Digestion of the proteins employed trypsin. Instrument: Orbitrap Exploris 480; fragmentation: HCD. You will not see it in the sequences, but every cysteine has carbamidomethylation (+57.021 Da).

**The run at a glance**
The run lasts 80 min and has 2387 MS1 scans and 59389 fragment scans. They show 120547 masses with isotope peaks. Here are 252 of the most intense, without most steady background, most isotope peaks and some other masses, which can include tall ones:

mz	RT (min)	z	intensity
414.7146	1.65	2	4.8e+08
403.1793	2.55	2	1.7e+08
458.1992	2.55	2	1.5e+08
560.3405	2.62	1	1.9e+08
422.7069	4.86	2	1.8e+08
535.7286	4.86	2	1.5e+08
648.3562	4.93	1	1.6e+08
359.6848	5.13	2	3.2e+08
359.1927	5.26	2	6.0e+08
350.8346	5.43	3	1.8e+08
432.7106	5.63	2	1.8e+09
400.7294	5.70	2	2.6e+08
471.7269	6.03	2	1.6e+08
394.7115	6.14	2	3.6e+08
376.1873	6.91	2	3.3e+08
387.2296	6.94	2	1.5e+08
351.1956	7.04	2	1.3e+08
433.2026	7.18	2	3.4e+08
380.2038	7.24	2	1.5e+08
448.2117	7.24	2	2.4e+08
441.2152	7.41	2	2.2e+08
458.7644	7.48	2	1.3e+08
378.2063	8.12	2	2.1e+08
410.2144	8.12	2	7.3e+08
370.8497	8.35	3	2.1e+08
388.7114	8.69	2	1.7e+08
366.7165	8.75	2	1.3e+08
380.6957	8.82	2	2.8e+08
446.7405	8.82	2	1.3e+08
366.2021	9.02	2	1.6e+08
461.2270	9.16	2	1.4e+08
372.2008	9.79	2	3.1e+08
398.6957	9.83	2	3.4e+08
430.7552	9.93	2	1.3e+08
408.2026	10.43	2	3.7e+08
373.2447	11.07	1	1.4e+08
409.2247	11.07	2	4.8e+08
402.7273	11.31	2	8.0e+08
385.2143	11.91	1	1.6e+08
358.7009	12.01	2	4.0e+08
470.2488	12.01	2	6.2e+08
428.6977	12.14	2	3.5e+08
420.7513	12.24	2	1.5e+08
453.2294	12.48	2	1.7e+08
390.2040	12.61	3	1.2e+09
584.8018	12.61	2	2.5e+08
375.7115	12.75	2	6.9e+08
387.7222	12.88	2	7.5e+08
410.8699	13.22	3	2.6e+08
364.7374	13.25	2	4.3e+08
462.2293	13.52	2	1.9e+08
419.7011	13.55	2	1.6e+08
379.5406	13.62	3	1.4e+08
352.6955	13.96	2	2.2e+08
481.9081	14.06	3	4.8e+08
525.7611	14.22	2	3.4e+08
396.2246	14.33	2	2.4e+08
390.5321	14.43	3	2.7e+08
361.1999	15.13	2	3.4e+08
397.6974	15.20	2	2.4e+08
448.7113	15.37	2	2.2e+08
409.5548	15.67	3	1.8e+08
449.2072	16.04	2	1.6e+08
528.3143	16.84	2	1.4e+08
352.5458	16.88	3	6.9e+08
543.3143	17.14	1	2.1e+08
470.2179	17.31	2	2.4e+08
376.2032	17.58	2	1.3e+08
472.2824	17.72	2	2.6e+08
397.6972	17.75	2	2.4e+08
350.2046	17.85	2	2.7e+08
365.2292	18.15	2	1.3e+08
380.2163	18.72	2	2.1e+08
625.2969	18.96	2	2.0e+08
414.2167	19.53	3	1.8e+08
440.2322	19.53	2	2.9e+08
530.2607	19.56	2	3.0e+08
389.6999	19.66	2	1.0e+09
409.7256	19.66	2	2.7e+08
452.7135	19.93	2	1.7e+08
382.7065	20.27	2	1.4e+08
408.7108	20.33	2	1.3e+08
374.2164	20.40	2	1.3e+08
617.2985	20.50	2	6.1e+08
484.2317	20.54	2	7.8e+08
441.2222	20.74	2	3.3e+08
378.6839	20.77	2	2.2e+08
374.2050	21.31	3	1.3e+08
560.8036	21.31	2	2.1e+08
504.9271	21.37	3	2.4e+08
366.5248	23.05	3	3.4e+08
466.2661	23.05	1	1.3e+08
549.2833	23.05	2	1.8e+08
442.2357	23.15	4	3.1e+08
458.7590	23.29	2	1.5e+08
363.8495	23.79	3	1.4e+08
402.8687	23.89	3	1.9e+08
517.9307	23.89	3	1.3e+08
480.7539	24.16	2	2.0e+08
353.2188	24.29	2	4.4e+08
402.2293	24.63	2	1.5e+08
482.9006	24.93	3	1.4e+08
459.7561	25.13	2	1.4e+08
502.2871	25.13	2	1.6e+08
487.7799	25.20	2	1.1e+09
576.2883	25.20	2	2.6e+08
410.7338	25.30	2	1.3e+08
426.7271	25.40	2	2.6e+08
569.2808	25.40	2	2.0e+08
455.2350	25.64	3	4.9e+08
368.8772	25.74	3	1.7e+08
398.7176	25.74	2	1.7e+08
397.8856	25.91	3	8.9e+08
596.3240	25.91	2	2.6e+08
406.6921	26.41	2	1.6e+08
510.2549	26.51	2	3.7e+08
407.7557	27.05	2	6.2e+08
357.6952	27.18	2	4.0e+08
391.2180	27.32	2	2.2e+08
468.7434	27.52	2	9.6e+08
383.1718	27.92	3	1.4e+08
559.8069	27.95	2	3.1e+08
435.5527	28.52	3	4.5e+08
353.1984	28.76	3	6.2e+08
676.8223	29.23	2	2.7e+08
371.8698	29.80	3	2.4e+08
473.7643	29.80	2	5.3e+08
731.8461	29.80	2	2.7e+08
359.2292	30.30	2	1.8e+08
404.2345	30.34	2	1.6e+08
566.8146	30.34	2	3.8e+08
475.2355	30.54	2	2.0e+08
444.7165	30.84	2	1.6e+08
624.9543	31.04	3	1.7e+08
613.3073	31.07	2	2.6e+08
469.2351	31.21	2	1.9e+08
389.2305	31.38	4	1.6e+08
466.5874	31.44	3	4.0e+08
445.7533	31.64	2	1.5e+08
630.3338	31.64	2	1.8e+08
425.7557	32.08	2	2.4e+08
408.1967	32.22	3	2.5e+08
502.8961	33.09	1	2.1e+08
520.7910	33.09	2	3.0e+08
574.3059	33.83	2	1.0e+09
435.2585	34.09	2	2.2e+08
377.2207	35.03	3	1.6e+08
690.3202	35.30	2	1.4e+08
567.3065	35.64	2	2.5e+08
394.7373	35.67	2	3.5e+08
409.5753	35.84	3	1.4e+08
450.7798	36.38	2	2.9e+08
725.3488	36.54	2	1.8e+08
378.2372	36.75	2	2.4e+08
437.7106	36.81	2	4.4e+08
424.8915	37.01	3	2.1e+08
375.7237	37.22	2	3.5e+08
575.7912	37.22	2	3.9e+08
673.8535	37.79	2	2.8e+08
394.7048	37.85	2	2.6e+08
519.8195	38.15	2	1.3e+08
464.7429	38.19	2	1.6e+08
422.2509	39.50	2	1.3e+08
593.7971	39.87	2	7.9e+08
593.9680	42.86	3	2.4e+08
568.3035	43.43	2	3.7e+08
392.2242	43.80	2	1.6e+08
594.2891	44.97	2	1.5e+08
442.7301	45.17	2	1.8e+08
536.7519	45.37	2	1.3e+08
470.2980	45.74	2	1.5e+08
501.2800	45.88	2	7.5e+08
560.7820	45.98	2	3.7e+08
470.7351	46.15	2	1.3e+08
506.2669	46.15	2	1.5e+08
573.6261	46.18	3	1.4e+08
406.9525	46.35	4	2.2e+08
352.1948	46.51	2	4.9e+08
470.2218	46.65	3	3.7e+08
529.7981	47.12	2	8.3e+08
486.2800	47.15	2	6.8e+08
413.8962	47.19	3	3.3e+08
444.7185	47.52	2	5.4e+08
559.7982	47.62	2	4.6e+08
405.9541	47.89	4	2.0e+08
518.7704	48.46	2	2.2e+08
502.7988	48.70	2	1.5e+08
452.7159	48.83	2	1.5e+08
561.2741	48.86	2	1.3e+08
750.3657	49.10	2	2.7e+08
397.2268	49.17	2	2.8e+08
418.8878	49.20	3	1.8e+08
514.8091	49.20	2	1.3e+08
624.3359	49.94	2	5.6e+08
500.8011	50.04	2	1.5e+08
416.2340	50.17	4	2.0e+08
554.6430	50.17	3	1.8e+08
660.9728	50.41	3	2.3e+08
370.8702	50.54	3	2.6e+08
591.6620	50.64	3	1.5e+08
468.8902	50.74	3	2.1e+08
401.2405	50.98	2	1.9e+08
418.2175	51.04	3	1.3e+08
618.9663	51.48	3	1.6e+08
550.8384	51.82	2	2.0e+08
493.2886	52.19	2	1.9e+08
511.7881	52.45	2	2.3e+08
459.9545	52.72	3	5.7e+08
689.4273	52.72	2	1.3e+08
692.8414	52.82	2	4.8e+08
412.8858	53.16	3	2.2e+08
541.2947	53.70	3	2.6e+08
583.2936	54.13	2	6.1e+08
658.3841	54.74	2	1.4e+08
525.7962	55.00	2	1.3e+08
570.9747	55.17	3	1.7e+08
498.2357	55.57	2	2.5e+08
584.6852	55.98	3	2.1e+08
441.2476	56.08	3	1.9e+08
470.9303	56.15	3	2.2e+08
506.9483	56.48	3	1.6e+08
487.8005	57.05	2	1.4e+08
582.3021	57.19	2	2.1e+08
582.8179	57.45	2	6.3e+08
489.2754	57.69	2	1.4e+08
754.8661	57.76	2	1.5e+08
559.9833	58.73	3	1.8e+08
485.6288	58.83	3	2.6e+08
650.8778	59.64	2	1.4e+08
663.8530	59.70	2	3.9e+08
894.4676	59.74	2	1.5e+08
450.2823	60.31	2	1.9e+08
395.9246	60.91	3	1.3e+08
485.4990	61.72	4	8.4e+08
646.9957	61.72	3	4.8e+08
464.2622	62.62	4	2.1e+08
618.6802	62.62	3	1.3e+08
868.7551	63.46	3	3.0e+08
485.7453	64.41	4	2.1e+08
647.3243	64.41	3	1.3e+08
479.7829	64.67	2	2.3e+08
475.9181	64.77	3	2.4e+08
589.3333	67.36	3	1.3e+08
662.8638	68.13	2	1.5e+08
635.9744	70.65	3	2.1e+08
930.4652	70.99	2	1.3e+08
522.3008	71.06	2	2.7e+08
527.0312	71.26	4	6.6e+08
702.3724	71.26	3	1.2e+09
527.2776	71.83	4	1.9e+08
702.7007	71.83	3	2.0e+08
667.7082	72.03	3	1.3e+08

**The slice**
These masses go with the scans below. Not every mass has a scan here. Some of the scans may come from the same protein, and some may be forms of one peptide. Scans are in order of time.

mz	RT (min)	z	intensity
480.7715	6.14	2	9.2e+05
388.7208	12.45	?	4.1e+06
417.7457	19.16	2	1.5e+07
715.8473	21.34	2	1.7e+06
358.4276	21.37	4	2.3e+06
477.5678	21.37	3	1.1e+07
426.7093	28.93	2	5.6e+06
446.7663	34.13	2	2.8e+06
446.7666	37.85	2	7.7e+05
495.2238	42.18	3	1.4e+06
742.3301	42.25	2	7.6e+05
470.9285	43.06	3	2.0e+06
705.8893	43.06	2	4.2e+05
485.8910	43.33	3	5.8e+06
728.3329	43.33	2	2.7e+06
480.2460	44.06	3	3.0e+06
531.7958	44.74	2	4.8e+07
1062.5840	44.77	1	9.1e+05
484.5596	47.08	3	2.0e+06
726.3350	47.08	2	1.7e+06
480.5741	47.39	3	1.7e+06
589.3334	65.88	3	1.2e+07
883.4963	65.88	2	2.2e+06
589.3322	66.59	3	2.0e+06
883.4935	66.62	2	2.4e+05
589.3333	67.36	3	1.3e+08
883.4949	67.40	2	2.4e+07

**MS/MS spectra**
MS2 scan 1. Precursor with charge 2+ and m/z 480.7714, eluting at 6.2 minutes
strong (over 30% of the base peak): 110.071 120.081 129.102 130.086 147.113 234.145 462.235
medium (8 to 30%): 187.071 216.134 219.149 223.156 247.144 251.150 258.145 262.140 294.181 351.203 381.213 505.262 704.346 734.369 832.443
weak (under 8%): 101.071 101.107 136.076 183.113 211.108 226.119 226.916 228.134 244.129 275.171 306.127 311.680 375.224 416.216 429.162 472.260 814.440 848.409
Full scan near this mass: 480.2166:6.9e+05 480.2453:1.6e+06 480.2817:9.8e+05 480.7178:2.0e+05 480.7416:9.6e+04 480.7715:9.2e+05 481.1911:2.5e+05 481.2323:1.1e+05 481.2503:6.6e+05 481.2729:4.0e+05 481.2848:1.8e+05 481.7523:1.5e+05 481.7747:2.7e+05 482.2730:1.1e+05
Peak labels: 147.11 y1; 262.14 y2; 375.22 y3; 704.35 y6; 832.44 y7; 244.13 b4(2+); 129.10 y1-H2O; 130.09 y1-NH3; 101.11 a1; 472.26 precursor-NH3(2+)
ID: KKDDVLDK
Confidence in the match: 0.99
Not ruled out: none

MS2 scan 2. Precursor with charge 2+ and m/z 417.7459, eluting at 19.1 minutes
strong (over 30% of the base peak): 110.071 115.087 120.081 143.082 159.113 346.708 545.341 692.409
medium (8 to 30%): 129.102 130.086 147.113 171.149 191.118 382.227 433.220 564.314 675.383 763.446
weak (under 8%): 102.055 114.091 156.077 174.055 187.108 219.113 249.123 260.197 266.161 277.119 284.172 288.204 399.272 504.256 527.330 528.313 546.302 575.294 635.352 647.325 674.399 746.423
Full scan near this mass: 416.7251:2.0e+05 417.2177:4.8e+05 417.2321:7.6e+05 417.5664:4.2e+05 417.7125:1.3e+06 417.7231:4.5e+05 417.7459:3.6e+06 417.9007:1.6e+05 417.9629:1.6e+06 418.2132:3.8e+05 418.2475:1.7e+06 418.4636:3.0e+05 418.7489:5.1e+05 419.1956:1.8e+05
Peak labels: 147.11 y1; 260.20 y2; 545.34 y4; 692.41 y5; 346.71 y5(2+); 763.45 y6; 382.23 y6(2+); 143.08 b2; 575.29 b5; 129.10 y1-H2O; 130.09 y1-NH3; 527.33 y4-H2O; 528.31 y4-NH3; 674.40 y5-H2O; 675.38 y5-NH3; 746.42 y6-NH3; 115.09 a2; 191.12 int AF-CO; 219.11 int AF; 433.22 int FRE; 504.26 int AFRE; 546.30 int FREL; 102.06 imm E; 120.08 imm F
ID: AAFRELK
Confidence in the match: 0.70
Not ruled out: something else (prob. 0.30)

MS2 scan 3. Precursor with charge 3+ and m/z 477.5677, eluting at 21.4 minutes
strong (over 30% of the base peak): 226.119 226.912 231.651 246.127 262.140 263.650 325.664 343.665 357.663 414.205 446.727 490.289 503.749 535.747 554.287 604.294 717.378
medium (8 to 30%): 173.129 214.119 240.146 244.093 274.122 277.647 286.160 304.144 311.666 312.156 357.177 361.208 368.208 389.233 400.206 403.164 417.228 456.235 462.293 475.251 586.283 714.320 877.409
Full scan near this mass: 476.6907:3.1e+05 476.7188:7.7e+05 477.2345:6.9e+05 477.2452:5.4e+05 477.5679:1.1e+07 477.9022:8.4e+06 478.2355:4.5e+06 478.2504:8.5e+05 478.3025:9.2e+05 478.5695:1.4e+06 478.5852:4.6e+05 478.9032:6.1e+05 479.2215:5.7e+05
Peak labels: 262.14 y2; 361.21 y3; 475.25 y4; 604.29 y5; 717.38 y6; 877.41 y7; 304.14 b2; 417.23 b3; 554.29 b4; 277.65 b4(2+); 714.32 b5; 357.66 b5(2+); 414.21 b6(2+); 535.75 b8(2+); 586.28 y5-H2O; 240.15 b2-CH4SO; 490.29 b4-CH4SO; 389.23 a3; 456.24 precursor-CH4SO(3+); 214.12 int NV; 244.09 int EN; 246.13 int CL-CO; 274.12 int CL; 357.18 int LEN; 403.16 int CLE
ID: M(ox)RIHCLENVDK
Confidence in the match: 0.99
Not ruled out: none

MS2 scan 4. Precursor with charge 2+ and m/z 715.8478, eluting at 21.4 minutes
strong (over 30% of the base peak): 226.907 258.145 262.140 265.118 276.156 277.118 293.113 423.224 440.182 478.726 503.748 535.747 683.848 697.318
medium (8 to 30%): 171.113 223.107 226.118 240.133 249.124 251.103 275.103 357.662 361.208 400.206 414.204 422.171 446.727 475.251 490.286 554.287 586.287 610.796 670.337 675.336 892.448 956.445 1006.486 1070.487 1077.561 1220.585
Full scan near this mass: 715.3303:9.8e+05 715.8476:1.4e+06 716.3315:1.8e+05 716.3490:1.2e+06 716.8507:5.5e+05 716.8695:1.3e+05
The same neutral mass as scan 3, at another charge and at about the same time. The peaks in common include that scan's b4, b5(2+), b6(2+), b8(2+), y2, y3 and y4.
Peak labels: 262.14 y2; 361.21 y3; 475.25 y4; 554.29 b4; 357.66 b5(2+); 414.20 b6(2+); 956.45 b7; 478.73 b7(2+); 1070.49 b8; 535.75 b8(2+); 586.29 y5-H2O; 400.21 b3-NH3; 490.29 b4-CH4SO; 892.45 b7-CH4SO; 1006.49 b8-CH4SO; 1220.59 b10-CH4SO; 683.85 precursor-CH4SO(2+)
ID: M(ox)RIHCLENVDK
Confidence in the match: 0.99
Not ruled out: none

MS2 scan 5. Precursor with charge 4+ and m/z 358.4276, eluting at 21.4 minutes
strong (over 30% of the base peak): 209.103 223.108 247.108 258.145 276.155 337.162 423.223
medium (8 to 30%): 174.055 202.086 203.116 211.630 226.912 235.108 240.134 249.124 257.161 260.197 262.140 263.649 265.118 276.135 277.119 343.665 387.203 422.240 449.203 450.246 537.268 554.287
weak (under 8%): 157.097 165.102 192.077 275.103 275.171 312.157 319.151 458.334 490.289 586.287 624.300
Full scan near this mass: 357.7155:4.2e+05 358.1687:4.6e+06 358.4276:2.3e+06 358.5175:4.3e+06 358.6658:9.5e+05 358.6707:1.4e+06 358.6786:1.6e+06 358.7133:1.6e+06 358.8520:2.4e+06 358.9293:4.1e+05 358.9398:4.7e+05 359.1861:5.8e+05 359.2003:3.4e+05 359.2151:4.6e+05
Peak labels: 262.14 y2; 554.29 b4; 586.29 y5-H2O; 490.29 b4-CH4SO; 537.27 b4-NH3
ID: M(ox)RIHCLENVDK
Confidence in the match: 0.60
Not ruled out: something else (prob. 0.40)

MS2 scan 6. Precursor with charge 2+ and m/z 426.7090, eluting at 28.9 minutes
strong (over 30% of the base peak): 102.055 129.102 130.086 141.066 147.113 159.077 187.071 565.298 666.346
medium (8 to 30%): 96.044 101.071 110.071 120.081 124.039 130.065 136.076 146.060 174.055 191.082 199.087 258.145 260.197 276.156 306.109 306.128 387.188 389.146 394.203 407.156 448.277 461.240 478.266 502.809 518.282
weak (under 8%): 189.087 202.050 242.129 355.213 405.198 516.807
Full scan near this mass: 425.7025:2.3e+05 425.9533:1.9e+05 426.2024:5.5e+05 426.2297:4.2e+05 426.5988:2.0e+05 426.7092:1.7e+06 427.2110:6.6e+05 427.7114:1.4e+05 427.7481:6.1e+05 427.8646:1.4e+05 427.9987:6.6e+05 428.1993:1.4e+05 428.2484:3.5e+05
Peak labels: 147.11 y1; 260.20 y2; 478.27 y3; 565.30 y4; 666.35 y5; 187.07 b2; 129.10 y1-H2O; 130.09 y1-NH3; 461.24 y3-NH3; 159.08 a2; 189.09 int TS; 306.11 int SW(diox); 389.15 int TSW(diox)-H2O; 407.16 int TSW(diox); 102.06 imm E
ID: GETSW(diox)LK
Confidence in the match: 0.90
Not ruled out: none

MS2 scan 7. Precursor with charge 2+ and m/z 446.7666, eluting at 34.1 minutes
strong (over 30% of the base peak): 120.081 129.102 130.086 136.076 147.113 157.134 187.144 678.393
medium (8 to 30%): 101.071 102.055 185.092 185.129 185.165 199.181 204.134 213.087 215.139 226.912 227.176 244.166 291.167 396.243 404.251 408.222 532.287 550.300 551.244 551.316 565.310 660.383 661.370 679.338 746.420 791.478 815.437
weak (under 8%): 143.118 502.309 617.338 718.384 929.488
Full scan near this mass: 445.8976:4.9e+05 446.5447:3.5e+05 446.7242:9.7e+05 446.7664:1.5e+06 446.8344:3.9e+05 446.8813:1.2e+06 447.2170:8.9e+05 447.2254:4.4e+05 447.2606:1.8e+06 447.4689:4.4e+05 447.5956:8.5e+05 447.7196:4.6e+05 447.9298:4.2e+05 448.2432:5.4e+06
Peak labels: 147.11 y1; 565.31 y4; 678.39 y5; 791.48 y6; 396.24 y6(2+); 215.14 b2; 746.42 b6; 129.10 y1-H2O; 130.09 y1-NH3; 661.37 y5-NH3; 187.14 a2; 532.29 int IRM(diox)V
ID: TLIRM(diox)VK
Confidence in the match: 0.85
Not ruled out: something else (prob. 0.15)

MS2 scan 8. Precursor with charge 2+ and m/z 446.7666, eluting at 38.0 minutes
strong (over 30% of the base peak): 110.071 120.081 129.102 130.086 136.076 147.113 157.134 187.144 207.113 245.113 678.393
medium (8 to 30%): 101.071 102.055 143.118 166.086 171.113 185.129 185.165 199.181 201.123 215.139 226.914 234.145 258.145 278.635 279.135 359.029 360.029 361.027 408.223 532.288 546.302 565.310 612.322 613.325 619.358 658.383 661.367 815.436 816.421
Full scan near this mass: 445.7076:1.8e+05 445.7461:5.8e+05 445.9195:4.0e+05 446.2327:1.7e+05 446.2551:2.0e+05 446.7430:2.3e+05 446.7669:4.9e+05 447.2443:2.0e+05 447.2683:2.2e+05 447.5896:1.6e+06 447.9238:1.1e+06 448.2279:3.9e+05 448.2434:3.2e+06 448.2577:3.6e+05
Same precursor as scan 7, but 4 min later. Shared peaks include scan 7's b2, y1, y4 and y5.
Peak labels: 147.11 y1; 565.31 y4; 678.39 y5; 215.14 b2; 129.10 y1-H2O; 130.09 y1-NH3; 661.37 y5-NH3; 187.14 a2; 532.29 int IRM(diox)V
ID: TLIRM(diox)VK
Confidence in the match: 0.90
Not ruled out: none

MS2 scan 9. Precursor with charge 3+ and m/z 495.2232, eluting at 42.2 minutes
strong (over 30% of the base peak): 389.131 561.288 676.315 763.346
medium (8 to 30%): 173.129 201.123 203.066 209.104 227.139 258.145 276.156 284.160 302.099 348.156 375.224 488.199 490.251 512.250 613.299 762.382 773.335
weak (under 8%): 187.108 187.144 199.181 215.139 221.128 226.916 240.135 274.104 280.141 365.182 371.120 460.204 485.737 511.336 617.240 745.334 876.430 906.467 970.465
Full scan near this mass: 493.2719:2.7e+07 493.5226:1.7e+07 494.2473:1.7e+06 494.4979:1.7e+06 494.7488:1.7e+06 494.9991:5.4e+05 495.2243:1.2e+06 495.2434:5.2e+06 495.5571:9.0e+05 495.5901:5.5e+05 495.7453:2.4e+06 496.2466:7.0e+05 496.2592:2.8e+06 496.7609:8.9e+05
Peak labels: 365.18 y2; 512.25 y3; 613.30 y4; 209.10 b2; 348.16 y2-NH3
ID: AHTMTDDVTFW(diox)K
Confidence in the match: 0.40
Not ruled out: something else (prob. 0.60)

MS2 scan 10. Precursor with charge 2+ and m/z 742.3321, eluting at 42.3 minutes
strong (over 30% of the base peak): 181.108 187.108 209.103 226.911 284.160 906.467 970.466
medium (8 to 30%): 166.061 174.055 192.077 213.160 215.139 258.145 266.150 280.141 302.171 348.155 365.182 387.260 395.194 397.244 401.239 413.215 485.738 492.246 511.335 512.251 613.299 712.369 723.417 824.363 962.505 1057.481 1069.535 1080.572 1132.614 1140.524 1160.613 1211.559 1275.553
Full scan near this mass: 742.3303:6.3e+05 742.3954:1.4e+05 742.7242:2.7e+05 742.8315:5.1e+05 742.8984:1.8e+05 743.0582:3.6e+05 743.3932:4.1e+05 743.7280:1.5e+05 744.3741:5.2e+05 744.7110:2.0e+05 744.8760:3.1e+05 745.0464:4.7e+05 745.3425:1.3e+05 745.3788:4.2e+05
Peak labels: 365.18 y2; 512.25 y3; 613.30 y4; 712.37 y5; 1275.55 y10; 209.10 b2; 348.16 y2-NH3; 181.11 a2
ID: AHTMTDDVTFW(diox)K
Confidence in the match: 0.35
Not ruled out: something else (prob. 0.65)

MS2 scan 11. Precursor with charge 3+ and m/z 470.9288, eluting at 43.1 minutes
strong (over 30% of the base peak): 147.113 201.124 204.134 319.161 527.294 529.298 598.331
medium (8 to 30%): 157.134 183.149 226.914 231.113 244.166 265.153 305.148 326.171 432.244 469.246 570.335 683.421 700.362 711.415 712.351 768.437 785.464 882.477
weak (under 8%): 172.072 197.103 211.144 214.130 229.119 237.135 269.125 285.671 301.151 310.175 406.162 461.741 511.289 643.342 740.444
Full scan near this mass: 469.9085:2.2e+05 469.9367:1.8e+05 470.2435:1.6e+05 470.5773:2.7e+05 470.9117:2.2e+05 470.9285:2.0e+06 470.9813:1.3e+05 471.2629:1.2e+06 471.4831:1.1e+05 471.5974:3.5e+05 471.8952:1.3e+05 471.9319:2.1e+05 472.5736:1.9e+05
Peak labels: 147.11 y1; 204.13 y2; 319.16 y3; 432.24 y4; 529.30 y5; 265.15 y5(2+); 643.34 y6; 700.36 y7; 214.13 b2; 527.29 b5; 598.33 b6; 711.42 b7; 768.44 b8; 882.48 b9; 301.15 y3-H2O; 511.29 y5-H2O; 197.10 b2-NH3; 570.34 a6; 683.42 a7; 740.44 a8; 172.07 int GN; 183.15 int PI-CO; 201.12 int ID-CO; 211.14 int PI; 229.12 int ID; 269.13 int GNP; 326.17 int PID
ID: GRVVDALGNPIDGK
Confidence in the match: 0.99
Not ruled out: none

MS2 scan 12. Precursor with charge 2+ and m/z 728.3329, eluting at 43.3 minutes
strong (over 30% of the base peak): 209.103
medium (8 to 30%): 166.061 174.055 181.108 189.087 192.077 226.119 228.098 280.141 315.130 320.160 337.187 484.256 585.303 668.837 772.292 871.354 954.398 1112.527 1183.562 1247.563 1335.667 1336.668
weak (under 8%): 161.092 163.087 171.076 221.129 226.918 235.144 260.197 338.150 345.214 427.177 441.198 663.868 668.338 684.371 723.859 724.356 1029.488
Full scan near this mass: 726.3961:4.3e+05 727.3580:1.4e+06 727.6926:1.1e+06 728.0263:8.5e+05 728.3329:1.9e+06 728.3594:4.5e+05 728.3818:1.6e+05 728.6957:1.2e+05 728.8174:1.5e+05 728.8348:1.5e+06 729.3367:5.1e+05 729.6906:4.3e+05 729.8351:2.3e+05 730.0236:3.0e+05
Peak labels: 337.19 y2; 484.26 y3; 585.30 y4; 684.37 y5; 1247.56 y10; 209.10 b2; 772.29 b7; 871.35 b8; 320.16 y2-NH3; 427.18 b8-H2O(2+); 954.40 b9-H2O; 181.11 a2; 338.15 int FW(kyn)
ID: AHTMTDDVTFW(kyn)K
Confidence in the match: 0.90
Not ruled out: none

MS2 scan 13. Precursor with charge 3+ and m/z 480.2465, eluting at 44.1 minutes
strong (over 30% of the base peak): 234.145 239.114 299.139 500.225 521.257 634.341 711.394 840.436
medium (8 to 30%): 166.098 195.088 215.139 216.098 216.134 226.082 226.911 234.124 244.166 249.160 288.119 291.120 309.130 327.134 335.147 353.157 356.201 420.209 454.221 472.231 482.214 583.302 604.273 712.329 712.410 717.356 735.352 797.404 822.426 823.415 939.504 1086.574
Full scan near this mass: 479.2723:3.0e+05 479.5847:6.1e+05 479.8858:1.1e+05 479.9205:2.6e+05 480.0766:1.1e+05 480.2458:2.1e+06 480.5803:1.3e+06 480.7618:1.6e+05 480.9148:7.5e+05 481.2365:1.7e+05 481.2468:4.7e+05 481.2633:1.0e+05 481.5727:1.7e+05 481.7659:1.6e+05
Peak labels: 711.39 y5; 356.20 y5(2+); 840.44 y6; 939.50 y7; 1086.57 y8; 239.11 b2; 353.16 b3; 500.23 b4; 822.43 y6-H2O; 823.42 y6-NH3; 335.15 b3-H2O; 482.21 b4-H2O; 472.23 a4
ID: HTNFVEFRNFK
Confidence in the match: 0.99
Not ruled out: none

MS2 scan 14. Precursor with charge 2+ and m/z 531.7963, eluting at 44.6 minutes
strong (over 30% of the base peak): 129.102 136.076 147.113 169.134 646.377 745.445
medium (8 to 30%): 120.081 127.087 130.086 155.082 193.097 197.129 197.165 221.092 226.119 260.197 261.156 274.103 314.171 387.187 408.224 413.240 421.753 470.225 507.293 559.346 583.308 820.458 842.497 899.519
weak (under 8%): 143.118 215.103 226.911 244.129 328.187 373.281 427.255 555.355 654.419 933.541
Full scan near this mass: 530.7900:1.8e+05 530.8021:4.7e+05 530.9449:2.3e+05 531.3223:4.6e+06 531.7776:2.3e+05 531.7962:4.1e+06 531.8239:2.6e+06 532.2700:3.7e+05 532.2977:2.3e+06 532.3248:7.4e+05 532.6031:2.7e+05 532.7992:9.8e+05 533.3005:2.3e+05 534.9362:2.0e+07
Peak labels: 147.11 y1; 260.20 y2; 373.28 y3; 559.35 y5; 646.38 y6; 745.45 y7; 842.50 y8; 421.75 y8(2+); 899.52 y9; 221.09 b2; 129.10 y1-H2O; 130.09 y1-NH3; 413.24 y8-NH3(2+); 193.10 a2; 127.09 int GP-CO; 155.08 int GP; 169.13 int PV-CO; 197.13 int PV; 226.12 int VSG-H2O; 244.13 int VSG; 274.10 int SGE; 387.19 int SGEI; 470.23 int PVSGE; 583.31 int PVSGEI; 136.08 imm Y
ID: YGPVSGEIIK
Confidence in the match: 0.99
Not ruled out: none
Likely co-fragmented peptide: KLDVVVFNK, 2+, precursor 531.32. Ions: 261.16 y2; 408.22 y3; 507.29 y4; 654.42 b6; 820.46 y7; 933.54 y8

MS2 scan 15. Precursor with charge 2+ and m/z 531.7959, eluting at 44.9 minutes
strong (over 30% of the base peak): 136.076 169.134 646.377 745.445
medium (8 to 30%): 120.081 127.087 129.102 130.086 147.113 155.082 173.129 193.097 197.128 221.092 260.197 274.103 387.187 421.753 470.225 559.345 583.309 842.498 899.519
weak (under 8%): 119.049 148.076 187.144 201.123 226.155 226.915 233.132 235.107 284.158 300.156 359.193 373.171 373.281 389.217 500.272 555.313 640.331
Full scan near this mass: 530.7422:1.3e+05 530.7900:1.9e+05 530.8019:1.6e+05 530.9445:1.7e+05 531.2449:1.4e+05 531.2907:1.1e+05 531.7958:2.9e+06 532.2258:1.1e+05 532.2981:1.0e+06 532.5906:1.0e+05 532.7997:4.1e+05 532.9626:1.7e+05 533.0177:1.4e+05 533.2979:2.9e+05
Same precursor as scan 14 and at about the same time. Recurring here: scan 14's y2, y3, y5, y6, y7, y8, y8(2+) and y9.
Peak labels: 147.11 y1; 260.20 y2; 373.28 y3; 559.35 y5; 646.38 y6; 745.45 y7; 842.50 y8; 421.75 y8(2+); 899.52 y9; 221.09 b2; 129.10 y1-H2O; 130.09 y1-NH3; 193.10 a2; 127.09 int GP-CO; 155.08 int GP; 169.13 int PV-CO; 197.13 int PV; 274.10 int SGE; 284.16 int PVS; 300.16 int GEI; 373.17 int VSGE; 387.19 int SGEI; 470.23 int PVSGE; 583.31 int PVSGEI; 136.08 imm Y
ID: YGPVSGEIIK
Confidence in the match: 0.99
Not ruled out: none

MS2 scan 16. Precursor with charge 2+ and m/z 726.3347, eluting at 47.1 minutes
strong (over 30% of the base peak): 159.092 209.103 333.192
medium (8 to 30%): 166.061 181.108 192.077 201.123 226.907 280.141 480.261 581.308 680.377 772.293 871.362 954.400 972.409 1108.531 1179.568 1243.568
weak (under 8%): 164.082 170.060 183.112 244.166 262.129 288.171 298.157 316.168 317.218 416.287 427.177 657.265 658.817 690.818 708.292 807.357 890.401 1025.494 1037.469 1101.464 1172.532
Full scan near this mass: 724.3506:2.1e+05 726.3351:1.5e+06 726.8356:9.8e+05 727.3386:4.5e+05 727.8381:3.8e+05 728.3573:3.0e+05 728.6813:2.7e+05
Compared with scan 12, this peptide measures about 4.00 Da lighter. The peaks in common include that scan's b2, b7 and b8. Moved by the same mass: scan 12's y2 to 333.19, y3 to 480.26, y4 to 581.31, y5 to 680.38, y10 to 1243.57.
Peak labels: 333.19 y2; 480.26 y3; 581.31 y4; 680.38 y5; 1243.57 y10; 690.82 y11(2+); 209.10 b2; 657.27 b6; 772.29 b7; 871.36 b8; 972.41 b9; 316.17 y2-NH3; 427.18 b8-H2O(2+); 954.40 b9-H2O; 1101.46 b10-H2O; 181.11 a2; 183.11 int VT-H2O; 201.12 int VT; 159.09 imm W
ID: AHTMTDDVTFWK
Confidence in the match: 0.99
Not ruled out: none

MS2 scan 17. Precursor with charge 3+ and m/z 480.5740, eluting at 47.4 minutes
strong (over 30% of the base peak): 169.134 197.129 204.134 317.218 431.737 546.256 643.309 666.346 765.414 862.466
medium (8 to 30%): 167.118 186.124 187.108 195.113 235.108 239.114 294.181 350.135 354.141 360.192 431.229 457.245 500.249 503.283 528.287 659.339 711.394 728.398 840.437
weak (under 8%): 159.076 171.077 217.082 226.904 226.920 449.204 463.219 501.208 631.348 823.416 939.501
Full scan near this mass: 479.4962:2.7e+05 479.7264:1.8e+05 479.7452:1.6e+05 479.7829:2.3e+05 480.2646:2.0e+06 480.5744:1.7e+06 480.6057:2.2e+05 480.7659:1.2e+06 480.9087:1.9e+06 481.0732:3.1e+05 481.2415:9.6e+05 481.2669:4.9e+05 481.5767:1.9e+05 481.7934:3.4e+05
Against scan 13, the neutral mass is about 0.98 Da heavier. The peaks in common include that scan's b2, y5, y6 and y7. Moved by the same mass: that scan's b3 to 354.14, b4 to 501.21.
Peak labels: 294.18 y2; 711.39 y5; 840.44 y6; 939.50 y7; 239.11 b2; 354.14 b3; 501.21 b4; 823.42 y6-NH3; 643.31 y10-NH3(2+)
ID: HTN(deam)FVEFRNFK
Confidence in the match: 0.98
Not ruled out: none

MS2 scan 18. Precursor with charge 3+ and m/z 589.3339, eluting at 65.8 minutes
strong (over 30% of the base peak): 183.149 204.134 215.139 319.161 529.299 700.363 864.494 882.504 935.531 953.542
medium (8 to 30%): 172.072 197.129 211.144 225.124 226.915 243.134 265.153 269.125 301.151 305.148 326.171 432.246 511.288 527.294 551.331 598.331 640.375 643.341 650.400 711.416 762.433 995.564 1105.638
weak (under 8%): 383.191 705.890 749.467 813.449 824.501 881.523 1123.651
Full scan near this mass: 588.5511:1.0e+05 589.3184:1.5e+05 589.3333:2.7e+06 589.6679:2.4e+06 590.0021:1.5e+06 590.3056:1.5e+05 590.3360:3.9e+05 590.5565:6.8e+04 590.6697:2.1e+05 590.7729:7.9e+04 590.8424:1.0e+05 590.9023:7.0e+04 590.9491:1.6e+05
Against scan 11, this peptide measures about 355.22 Da heavier. Shared peaks include scan 11's y2, y3, y4, y5, y5(2+), y6 and y7. Shifted by that mass: that scan's b5 to 882.50 (b8 here), b6 to 953.54 (b9 here), b8 to 1123.65 (b11 here).
Peak labels: 204.13 y2; 319.16 y3; 432.25 y4; 529.30 y5; 265.15 y5(2+); 643.34 y6; 700.36 y7; 813.45 y8; 705.89 y14(2+); 762.43 y15(2+); 243.13 b2; 882.50 b8; 953.54 b9; 1123.65 b11; 301.15 y3-H2O; 511.29 y5-H2O; 225.12 b2-H2O; 551.33 b5-H2O; 650.40 b6-H2O; 749.47 b7-H2O; 864.49 b8-H2O; 935.53 b9-H2O; 1105.64 b11-H2O; 215.14 a2; 172.07 int GN; 183.15 int PI-CO; 211.14 int PI; 269.13 int GNP; 326.17 int PID; 383.19 int PIDG
ID: ELLGRVVDALGNPIDGK
Confidence in the match: 0.99
Not ruled out: none

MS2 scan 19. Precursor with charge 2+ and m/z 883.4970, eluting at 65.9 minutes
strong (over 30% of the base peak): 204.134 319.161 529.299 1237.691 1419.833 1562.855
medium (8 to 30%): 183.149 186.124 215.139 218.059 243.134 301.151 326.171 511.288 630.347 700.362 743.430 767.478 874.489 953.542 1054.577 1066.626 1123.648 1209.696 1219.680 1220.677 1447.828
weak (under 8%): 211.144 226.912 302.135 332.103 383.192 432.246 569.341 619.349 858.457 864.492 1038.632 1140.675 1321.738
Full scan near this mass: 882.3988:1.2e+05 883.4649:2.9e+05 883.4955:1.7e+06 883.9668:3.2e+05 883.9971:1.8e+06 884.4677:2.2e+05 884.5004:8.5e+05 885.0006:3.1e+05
The same neutral mass as scan 18, at another charge and at about the same time. Recurring here: that scan's b2, b9, b11, y2, y3, y4, y5 and y7.
Peak labels: 204.13 y2; 319.16 y3; 432.25 y4; 529.30 y5; 700.36 y7; 243.13 b2; 569.34 b5; 767.48 b7; 953.54 b9; 1066.63 b10; 1123.65 b11; 1237.69 b12; 619.35 b12(2+); 1447.83 b14; 1562.86 b15; 186.12 y2-H2O; 301.15 y3-H2O; 302.14 y3-NH3; 511.29 y5-H2O; 864.49 b8-H2O; 1219.68 b12-H2O; 215.14 a2; 1038.63 a10; 1209.70 a12; 1419.83 a14; 874.49 precursor-H2O(2+); 183.15 int PI-CO; 211.14 int PI; 326.17 int PID; 383.19 int PIDG; 1220.68 b12-H2O 13C
ID: ELLGRVVDALGNPIDGK
Confidence in the match: 0.99
Not ruled out: none

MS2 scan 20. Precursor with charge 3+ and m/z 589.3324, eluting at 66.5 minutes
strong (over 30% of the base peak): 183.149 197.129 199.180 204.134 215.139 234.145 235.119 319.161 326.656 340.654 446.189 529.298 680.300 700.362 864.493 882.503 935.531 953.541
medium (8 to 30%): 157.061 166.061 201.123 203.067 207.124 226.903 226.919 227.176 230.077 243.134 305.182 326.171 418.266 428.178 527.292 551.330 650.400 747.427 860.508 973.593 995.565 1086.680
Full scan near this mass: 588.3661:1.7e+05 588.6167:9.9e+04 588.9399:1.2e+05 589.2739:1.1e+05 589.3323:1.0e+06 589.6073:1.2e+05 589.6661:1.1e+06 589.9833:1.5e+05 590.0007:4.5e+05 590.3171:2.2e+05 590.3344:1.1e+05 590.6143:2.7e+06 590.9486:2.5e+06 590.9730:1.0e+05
The same neutral mass as scan 19, at another charge. The peaks in common include that scan's b2, b9, y2, y3, y5 and y7.
Peak labels: 204.13 y2; 319.16 y3; 529.30 y5; 700.36 y7; 243.13 b2; 882.50 b8; 953.54 b9; 551.33 b5-H2O; 650.40 b6-H2O; 864.49 b8-H2O; 935.53 b9-H2O; 215.14 a2; 199.18 int LL-CO; 227.18 int LL; 326.17 int PID
ID: ELLGRVVDALGNPIDGK
Confidence in the match: 0.90
Not ruled out: none

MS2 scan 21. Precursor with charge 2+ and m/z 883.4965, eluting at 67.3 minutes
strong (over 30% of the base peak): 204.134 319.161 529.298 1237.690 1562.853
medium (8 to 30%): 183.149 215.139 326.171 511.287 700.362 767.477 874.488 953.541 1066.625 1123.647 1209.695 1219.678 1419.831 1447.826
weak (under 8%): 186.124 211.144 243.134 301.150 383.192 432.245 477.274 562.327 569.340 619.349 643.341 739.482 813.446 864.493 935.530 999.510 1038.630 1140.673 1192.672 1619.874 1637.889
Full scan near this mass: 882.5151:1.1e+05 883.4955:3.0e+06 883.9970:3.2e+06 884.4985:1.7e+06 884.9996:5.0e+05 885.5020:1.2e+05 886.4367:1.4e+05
The same precursor as scan 19. Recurring here: that scan's b12(2+), b14, b15, y2, y3, y4, y5 and y7.
Peak labels: 204.13 y2; 319.16 y3; 432.25 y4; 529.30 y5; 643.34 y6; 700.36 y7; 813.45 y8; 999.51 y10; 243.13 b2; 569.34 b5; 767.48 b7; 953.54 b9; 477.27 b9(2+); 1066.63 b10; 1123.65 b11; 562.33 b11(2+); 1237.69 b12; 619.35 b12(2+); 1447.83 b14; 1562.85 b15; 1619.87 b16; 186.12 y2-H2O; 301.15 y3-H2O; 511.29 y5-H2O; 864.49 b8-H2O; 935.53 b9-H2O; 1219.68 b12-H2O; 215.14 a2; 739.48 a7; 1038.63 a10; 1209.70 a12; 1419.83 a14; 874.49 precursor-H2O(2+); 183.15 int PI-CO; 211.14 int PI; 326.17 int PID; 383.19 int PIDG
ID: ELLGRVVDALGNPIDGK
Confidence in the match: 0.99
Not ruled out: none

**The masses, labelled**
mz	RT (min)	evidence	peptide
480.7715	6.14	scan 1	KKDDVLDK
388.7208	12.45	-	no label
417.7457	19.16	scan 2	AAFRELK (uncertain)
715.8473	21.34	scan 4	M(ox)RIHCLENVDK
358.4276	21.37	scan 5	M(ox)RIHCLENVDK (uncertain)
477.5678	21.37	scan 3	M(ox)RIHCLENVDK
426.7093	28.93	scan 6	GETSW(diox)LK
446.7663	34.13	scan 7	TLIRM(diox)VK
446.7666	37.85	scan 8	TLIRM(diox)VK
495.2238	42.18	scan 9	AHTMTDDVTFW(diox)K (only a guess)
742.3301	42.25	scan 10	AHTMTDDVTFW(diox)K (only a guess)
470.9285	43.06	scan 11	GRVVDALGNPIDGK
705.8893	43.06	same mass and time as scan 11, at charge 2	GRVVDALGNPIDGK
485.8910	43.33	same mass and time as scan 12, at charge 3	AHTMTDDVTFW(kyn)K
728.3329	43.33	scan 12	AHTMTDDVTFW(kyn)K
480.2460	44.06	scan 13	HTNFVEFRNFK
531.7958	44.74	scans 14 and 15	YGPVSGEIIK
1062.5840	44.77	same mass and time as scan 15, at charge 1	YGPVSGEIIK
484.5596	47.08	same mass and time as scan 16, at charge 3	AHTMTDDVTFWK
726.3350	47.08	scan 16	AHTMTDDVTFWK
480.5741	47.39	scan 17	HTN(deam)FVEFRNFK
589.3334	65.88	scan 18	ELLGRVVDALGNPIDGK
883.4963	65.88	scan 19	ELLGRVVDALGNPIDGK
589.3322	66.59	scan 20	ELLGRVVDALGNPIDGK
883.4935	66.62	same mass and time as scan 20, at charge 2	ELLGRVVDALGNPIDGK
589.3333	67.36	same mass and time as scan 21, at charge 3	ELLGRVVDALGNPIDGK
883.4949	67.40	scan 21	ELLGRVVDALGNPIDGK